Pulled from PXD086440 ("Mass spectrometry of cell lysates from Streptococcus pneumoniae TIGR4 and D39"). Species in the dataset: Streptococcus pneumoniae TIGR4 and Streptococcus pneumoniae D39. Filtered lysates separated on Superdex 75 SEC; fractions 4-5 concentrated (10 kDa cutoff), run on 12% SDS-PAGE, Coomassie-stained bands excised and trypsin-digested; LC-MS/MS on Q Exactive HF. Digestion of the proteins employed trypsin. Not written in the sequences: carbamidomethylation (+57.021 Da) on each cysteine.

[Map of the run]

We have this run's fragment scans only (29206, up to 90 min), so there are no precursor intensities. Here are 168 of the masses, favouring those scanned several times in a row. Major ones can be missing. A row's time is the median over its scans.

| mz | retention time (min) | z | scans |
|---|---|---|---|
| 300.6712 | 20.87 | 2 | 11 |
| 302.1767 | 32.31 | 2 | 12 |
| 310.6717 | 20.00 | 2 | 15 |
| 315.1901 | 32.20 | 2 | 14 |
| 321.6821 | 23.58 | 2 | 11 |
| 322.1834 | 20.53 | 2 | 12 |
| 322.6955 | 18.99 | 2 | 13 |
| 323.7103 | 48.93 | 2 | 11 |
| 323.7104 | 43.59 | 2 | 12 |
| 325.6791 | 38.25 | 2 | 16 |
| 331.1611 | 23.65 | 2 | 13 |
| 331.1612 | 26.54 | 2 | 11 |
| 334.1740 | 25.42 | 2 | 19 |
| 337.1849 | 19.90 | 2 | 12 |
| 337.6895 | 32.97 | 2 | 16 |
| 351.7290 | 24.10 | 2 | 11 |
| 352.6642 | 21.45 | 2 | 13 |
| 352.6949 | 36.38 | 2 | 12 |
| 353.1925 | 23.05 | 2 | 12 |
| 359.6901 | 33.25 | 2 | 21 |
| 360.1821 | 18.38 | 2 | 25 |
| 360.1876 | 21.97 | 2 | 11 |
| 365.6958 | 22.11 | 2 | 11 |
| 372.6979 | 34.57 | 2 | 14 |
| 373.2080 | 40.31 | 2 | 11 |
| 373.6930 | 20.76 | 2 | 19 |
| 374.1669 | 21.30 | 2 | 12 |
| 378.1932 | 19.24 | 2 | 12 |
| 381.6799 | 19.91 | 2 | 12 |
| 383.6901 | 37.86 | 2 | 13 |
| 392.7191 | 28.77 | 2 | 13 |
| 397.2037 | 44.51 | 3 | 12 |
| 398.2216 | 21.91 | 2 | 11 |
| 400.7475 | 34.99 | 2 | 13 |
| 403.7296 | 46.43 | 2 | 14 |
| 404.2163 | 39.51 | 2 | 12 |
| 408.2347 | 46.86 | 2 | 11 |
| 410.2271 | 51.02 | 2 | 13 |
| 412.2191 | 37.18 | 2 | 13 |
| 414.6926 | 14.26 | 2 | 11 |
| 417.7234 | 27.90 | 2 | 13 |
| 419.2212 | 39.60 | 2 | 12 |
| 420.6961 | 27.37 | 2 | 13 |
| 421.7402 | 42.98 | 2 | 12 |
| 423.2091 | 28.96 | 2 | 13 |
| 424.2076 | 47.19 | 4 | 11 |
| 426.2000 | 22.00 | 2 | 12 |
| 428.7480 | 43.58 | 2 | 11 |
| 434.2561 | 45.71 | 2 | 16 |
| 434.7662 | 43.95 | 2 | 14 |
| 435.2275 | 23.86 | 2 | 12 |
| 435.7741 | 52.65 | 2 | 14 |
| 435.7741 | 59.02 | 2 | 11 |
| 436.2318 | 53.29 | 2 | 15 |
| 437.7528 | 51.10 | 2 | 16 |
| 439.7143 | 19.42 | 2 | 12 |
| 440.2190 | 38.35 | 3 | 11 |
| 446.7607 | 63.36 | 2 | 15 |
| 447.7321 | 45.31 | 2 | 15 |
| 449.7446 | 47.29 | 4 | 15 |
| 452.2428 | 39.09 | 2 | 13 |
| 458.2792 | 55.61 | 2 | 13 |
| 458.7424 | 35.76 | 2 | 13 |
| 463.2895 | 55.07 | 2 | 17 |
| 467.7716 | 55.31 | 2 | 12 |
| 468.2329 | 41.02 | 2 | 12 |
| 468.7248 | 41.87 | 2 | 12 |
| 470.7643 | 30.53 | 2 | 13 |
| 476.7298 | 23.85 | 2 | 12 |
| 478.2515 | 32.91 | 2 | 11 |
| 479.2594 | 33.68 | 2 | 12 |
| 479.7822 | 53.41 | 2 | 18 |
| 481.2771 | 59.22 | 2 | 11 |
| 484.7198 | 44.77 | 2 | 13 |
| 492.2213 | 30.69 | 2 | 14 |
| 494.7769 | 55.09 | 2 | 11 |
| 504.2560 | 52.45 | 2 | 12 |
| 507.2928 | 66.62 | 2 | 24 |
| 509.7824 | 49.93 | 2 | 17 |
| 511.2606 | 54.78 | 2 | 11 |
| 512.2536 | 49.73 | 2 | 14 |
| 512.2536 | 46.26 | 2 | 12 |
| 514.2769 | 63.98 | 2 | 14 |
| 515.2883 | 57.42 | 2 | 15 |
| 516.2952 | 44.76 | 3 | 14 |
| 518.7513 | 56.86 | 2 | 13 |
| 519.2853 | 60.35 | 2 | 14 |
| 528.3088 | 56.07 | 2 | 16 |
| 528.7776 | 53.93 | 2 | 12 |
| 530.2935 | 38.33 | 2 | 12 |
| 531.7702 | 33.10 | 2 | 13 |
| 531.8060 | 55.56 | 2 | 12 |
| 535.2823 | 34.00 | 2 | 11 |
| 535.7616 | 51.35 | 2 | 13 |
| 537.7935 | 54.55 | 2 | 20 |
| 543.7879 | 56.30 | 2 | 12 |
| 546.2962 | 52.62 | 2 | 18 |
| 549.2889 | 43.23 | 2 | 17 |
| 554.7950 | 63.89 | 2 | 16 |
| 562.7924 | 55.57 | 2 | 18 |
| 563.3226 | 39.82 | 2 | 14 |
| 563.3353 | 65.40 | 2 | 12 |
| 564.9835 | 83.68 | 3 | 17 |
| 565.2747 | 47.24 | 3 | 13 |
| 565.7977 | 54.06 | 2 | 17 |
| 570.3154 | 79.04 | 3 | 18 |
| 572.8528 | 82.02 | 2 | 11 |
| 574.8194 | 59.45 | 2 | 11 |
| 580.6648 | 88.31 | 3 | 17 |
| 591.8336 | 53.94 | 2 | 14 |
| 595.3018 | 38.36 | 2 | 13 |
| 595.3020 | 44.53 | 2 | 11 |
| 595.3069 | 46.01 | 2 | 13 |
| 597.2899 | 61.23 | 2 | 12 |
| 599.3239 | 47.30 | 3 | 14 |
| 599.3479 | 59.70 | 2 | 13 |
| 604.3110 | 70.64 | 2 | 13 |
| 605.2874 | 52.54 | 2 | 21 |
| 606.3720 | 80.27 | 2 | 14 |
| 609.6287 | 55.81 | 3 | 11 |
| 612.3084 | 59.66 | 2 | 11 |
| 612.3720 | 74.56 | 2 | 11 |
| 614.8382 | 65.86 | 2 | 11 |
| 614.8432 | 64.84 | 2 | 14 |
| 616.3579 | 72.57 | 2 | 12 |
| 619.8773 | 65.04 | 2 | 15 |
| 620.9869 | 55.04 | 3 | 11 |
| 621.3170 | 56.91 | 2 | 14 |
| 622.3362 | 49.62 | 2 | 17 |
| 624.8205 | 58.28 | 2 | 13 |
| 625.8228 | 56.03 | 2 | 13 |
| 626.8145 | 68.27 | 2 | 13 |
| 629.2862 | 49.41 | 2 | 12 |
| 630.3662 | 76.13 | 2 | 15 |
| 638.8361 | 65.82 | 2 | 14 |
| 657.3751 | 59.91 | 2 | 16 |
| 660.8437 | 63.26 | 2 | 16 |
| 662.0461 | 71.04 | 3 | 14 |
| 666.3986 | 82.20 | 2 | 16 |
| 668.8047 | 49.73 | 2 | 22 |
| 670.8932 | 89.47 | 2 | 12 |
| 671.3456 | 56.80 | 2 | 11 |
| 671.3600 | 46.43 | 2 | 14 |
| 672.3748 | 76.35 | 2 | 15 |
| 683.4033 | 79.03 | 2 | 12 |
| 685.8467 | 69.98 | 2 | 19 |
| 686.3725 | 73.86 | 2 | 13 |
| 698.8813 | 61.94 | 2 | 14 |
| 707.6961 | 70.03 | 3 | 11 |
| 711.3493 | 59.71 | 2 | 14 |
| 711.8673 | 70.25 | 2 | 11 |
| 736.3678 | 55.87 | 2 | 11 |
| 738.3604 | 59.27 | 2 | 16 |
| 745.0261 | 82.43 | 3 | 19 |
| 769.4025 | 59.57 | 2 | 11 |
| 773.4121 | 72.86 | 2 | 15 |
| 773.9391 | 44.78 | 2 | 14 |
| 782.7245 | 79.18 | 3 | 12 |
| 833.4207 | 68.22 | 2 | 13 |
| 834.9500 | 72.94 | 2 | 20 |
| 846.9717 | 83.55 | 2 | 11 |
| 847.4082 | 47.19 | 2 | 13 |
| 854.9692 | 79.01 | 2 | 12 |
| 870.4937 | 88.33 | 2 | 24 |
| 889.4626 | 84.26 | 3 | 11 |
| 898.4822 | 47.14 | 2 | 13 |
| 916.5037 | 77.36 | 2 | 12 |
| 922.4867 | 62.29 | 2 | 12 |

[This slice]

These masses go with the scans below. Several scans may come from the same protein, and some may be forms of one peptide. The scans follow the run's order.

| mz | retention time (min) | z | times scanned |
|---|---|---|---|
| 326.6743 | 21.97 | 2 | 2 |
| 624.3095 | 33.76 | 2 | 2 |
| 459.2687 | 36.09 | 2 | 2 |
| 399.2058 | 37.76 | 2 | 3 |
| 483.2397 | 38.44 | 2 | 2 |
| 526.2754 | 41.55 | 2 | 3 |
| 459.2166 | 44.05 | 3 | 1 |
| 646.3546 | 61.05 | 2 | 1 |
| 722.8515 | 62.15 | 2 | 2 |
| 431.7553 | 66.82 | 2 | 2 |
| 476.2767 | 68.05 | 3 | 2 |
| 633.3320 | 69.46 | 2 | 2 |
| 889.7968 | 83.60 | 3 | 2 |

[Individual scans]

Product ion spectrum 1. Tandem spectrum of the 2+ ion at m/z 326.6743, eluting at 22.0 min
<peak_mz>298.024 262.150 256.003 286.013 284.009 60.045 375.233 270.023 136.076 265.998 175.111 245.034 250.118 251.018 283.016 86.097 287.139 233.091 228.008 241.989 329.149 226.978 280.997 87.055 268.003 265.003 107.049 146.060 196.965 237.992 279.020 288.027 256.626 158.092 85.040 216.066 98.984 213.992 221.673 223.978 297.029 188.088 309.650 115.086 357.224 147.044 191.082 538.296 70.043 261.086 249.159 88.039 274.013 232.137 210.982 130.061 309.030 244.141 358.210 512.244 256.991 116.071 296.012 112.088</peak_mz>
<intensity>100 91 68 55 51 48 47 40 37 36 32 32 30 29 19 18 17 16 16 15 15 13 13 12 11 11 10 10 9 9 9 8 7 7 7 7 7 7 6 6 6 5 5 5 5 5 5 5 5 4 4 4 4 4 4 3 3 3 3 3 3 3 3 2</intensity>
Annotation: nothing assigned
Ranked matches: unidentified

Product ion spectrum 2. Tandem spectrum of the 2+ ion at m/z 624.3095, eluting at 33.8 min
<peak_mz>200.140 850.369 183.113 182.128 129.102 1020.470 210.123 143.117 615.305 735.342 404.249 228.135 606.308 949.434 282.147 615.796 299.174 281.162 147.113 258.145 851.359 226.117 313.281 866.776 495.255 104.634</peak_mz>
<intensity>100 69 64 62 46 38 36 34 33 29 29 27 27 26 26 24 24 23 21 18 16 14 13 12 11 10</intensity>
Annotation:
- 147.113: y1
- 404.249: y3
- 606.308: y5
- 735.342: y6
- 850.369: y7
- 949.434: y8
- 1020.470: y9
- 228.135: b2
- 299.174: b3
- 129.102: y1-H2O
- 258.145: y2-H2O
- 210.123: b2-H2O
- 281.162: b3-H2O
- 282.147: b3-NH3
- 495.255: b5-H2O
- 200.140: a2
- 615.305: p-H2O++
- 615.796: p-NH3++
Ranked matches: {"QVAVDESDKEK": "99%"}

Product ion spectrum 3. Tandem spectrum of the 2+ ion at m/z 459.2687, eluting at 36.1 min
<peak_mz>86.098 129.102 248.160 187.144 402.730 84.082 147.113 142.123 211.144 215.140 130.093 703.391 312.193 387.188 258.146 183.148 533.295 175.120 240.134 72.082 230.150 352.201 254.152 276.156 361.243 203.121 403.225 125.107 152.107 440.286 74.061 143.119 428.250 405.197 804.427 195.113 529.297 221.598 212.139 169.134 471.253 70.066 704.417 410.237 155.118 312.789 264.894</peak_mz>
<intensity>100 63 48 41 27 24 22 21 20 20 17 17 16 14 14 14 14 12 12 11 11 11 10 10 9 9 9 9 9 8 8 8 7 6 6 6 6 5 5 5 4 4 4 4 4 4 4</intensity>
Annotation:
- 147.113: y1
- 276.156: y2
- 405.197: y3
- 533.295: y4
- 703.391: y6
- 352.201: y6++
- 402.730: y7++
- 215.140: b2
- 129.102: y1-H2O
- 258.146: y2-H2O
- 387.188: y3-H2O
- 254.152: b3-H2O
- 187.144: a2
- 428.250: internal-GIKE
- 74.061: immonium T
- 84.082: immonium K-NH3
- 86.098: immonium L/I
Ranked matches: {"LTGIKEEK": "95%"}

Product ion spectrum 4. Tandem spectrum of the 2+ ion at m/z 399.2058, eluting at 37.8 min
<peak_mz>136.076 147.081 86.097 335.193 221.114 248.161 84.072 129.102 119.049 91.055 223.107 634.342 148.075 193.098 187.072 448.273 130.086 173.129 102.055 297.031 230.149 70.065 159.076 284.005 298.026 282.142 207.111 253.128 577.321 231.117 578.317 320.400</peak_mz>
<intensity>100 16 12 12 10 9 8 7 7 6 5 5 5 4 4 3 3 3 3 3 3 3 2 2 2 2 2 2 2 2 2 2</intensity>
Annotation:
- 248.161: y2
- 335.193: y3
- 448.273: y4
- 577.321: y5
- 634.342: y6
- 129.102: y1-H2O
- 130.086: y1-NH3
- 230.149: y2-H2O
- 193.098: a2
- 159.076: internal-GE-CO
- 187.072: internal-GE
- 86.097: immonium L/I
- 102.055: immonium E
- 136.076: immonium Y
Ranked matches: {"YGELSTK": "99%"}

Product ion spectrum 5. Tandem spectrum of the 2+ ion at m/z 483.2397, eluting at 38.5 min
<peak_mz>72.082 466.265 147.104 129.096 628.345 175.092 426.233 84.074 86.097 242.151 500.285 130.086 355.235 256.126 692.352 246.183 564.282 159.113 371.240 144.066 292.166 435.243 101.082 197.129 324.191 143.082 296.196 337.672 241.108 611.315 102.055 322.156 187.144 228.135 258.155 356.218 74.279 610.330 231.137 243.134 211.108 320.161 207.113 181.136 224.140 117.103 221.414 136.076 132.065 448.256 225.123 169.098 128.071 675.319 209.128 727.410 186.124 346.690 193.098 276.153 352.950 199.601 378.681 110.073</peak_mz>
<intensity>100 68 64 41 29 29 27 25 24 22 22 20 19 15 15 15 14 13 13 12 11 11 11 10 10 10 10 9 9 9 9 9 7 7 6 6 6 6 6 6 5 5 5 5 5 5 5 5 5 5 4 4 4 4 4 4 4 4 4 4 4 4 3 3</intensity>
Annotation:
- 322.156: y2
- 435.243: y3
- 564.282: y4
- 692.352: y5
- 258.155: y2-CH4SO
- 371.240: y3-CH4SO
- 500.285: y4-CH4SO
- 628.345: y5-CH4SO
- 675.319: y5-NH3
- 337.672: y5-H2O++
- 727.410: y6-CH4SO
- 256.126: b3-H2O
- 72.082: immonium V
- 86.097: immonium L/I
- 102.055: immonium E
Ranked matches: {"SSVQEIM[Oxidation]R": "99%"}

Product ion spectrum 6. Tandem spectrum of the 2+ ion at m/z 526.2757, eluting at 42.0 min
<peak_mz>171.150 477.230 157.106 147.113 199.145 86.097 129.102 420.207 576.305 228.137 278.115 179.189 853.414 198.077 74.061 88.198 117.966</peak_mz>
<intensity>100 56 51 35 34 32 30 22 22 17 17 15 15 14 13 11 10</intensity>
Annotation:
- 147.113: y1
- 420.207: y4
- 477.230: y5
- 576.305: y6
- 853.414: y8
- 199.145: b2
- 129.102: y1-H2O
- 171.150: a2
- 278.115: internal-NY
- 74.061: immonium T
Ranked matches: {"VVNYVGGTDK": "99%"}

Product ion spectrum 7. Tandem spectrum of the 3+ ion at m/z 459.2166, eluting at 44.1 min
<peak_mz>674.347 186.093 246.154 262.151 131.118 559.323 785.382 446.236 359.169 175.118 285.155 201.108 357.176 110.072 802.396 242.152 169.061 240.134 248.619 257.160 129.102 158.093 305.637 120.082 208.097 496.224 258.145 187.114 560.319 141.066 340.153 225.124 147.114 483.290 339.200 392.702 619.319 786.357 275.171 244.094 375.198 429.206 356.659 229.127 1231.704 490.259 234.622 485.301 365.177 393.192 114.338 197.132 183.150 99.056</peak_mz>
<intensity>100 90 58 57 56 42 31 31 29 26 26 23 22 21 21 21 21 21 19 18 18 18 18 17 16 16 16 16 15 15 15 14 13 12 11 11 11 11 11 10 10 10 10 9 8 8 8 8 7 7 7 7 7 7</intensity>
Annotation:
- 175.118: y1
- 262.151: y2
- 490.259: y4
- 359.169: b3
- 496.224: b4
- 248.619: b4++
- 305.637: b5++
- 158.093: y1-NH3
- 110.072: immonium H
- 120.082: immonium F
Ranked matches: {"RSDHNFELDSR": "99%"}
Probably mixed in: LQDLAEAR (2+, m/z 458.25): y2 246.154, b3 357.176, y3 375.198, y4 446.236, y6 674.347

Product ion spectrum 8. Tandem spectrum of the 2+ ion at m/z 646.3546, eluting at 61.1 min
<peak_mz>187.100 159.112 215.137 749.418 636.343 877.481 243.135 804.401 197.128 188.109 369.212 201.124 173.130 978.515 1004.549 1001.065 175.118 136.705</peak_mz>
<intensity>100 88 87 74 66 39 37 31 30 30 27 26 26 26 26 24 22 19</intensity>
Annotation:
- 175.118: y1
- 636.343: y5
- 749.418: y6
- 877.481: y7
- 978.515: y8
- 243.135: b2
- 215.137: a2
Ranked matches: {"ELATQIYQVAR": "99%"}

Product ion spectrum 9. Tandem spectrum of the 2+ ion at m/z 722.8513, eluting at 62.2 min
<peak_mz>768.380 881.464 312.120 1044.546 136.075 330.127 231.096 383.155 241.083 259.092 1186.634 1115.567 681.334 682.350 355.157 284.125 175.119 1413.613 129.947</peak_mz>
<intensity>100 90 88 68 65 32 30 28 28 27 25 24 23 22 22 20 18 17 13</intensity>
Annotation:
- 175.119: y1
- 768.380: y6
- 881.464: y7
- 1044.546: y8
- 1115.567: y9
- 1186.634: y10
- 259.092: b2
- 330.127: b3
- 241.083: b2-H2O
- 312.120: b3-H2O
- 383.155: b4-H2O
- 231.096: a2
- 136.075: immonium Y
Ranked matches: {"EEAAYLSYETIR": "99%"}

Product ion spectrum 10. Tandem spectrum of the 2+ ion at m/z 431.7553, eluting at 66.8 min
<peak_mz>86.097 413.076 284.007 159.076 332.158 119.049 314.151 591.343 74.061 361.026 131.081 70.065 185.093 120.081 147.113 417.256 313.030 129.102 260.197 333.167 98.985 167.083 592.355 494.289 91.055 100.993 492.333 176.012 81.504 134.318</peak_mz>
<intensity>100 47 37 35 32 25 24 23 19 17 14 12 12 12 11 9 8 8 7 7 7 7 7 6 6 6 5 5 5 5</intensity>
Annotation:
- 147.113: y1
- 260.197: y2
- 494.289: y4
- 591.343: y5
- 159.076: b2
- 129.102: y1-H2O
- 74.061: a1
- 131.081: a2
- 167.083: internal-PS-H2O
- 185.093: internal-PS
- 314.151: internal-PSF-H2O
- 332.158: internal-PSF
- 70.065: immonium P
- 86.097: immonium L/I
- 120.081: immonium F
Ranked matches: {"TGLPSFLK": "99%"}

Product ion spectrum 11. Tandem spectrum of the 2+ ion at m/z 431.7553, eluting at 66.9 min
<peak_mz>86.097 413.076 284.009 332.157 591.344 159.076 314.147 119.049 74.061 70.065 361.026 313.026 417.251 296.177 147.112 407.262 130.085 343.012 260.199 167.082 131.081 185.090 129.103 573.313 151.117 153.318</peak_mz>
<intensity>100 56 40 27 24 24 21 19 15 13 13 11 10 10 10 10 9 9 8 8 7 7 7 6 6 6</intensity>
The same precursor as scan 10 and at about the same time. The peaks in common include scan 10's b2, y1, y2 and y5.
Annotation:
- 147.112: y1
- 260.199: y2
- 407.262: y3
- 591.344: y5
- 296.177: y5++
- 159.076: b2
- 129.103: y1-H2O
- 130.085: y1-NH3
- 74.061: a1
- 131.081: a2
- 167.082: internal-PS-H2O
- 185.090: internal-PS
- 314.147: internal-PSF-H2O
- 332.157: internal-PSF
- 70.065: immonium P
- 86.097: immonium L/I
Ranked matches: {"TGLPSFLK": "99%"}

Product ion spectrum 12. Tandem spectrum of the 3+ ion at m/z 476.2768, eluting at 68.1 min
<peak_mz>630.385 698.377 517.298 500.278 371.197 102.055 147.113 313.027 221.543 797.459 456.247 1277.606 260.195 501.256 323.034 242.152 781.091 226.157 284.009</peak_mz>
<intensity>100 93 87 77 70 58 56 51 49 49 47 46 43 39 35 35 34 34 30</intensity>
Annotation:
- 147.113: y1
- 260.195: y2
- 517.298: y4
- 630.385: y5
- 226.157: b2
- 456.247: b4
- 698.377: b6
- 500.278: y4-NH3
- 242.152: internal-LQ
- 371.197: internal-LQE
- 102.055: immonium E
Ranked matches: {"KPTELEVLQEIK": "99%"}

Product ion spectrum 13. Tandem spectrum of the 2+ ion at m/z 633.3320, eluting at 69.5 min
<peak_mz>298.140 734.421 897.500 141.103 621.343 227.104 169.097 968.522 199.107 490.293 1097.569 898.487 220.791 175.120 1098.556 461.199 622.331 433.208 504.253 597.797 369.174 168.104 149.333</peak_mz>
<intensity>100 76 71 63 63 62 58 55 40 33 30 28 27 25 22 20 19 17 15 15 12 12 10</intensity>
Annotation:
- 175.120: y1
- 490.293: y4
- 621.343: y5
- 734.421: y6
- 897.500: y7
- 968.522: y8
- 1097.569: y9
- 169.097: b2
- 298.140: b3
- 369.174: b4
- 141.103: a2
- 199.107: internal-PE-CO
- 227.104: internal-PE
- 461.199: internal-PEAY
Ranked matches: {"APEAYLMTLTR": "99%"}

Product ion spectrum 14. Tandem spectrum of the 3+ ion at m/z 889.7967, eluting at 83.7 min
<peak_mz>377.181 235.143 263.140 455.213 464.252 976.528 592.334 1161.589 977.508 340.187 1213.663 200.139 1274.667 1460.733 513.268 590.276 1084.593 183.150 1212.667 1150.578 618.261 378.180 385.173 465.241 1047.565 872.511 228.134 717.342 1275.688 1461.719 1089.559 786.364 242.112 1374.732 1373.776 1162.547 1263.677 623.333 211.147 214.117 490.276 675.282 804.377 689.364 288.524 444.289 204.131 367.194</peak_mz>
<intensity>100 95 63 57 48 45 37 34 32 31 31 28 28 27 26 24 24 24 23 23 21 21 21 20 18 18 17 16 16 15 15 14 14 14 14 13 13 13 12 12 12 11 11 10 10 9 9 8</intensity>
Annotation: nothing assigned
Ranked matches: no peptide assigned

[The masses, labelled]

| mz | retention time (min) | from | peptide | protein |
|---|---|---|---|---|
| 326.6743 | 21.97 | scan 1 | unlabelled | - |
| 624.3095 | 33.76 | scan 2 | QVAVDESDKEK | atpH |
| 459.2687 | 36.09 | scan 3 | LTGIKEEK | mscL |
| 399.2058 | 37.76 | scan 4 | YGELSTK | thiI |
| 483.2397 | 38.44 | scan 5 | SSVQEIM[Oxidation]R | thiI |
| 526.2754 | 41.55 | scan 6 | VVNYVGGTDK | cshB |
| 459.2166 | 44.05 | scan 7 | RSDHNFELDSR | thiI |
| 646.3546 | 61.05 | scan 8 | ELATQIYQVAR | cshB |
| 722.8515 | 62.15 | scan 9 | EEAAYLSYETIR | thiI |
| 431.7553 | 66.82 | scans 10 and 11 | TGLPSFLK | atpH |
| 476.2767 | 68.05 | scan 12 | KPTELEVLQEIK | mscL |
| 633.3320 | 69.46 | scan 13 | APEAYLMTLTR | thiI |
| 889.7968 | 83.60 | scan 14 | unlabelled | - |

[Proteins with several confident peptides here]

- Scans 2, 10 and 11: 2 peptides of ATP synthase subunit delta (atpH, Q04HT6). These scans cover residues 43-61 of its 178 residues.
- Scans 3 and 12: 2 peptides of Large-conductance mechanosensitive channel (mscL, A0A0H2UPY7). These scans cover residues 96-103 and 108-119 of its 125 residues.
- Scans 4, 5, 7, 9 and 13: 5 peptides of Probable tRNA sulfurtransferase (thiI, Q04L36). These scans cover residues 10-16, 90-97, 112-122, 156-167 and 255-265 of its 404 residues.
- Scans 6 and 8: 2 peptides of DEAD-box ATP-dependent RNA helicase CshB (cshB, A0A0H2UPE7). These scans cover residues 80-90 and 102-111 of its 447 residues.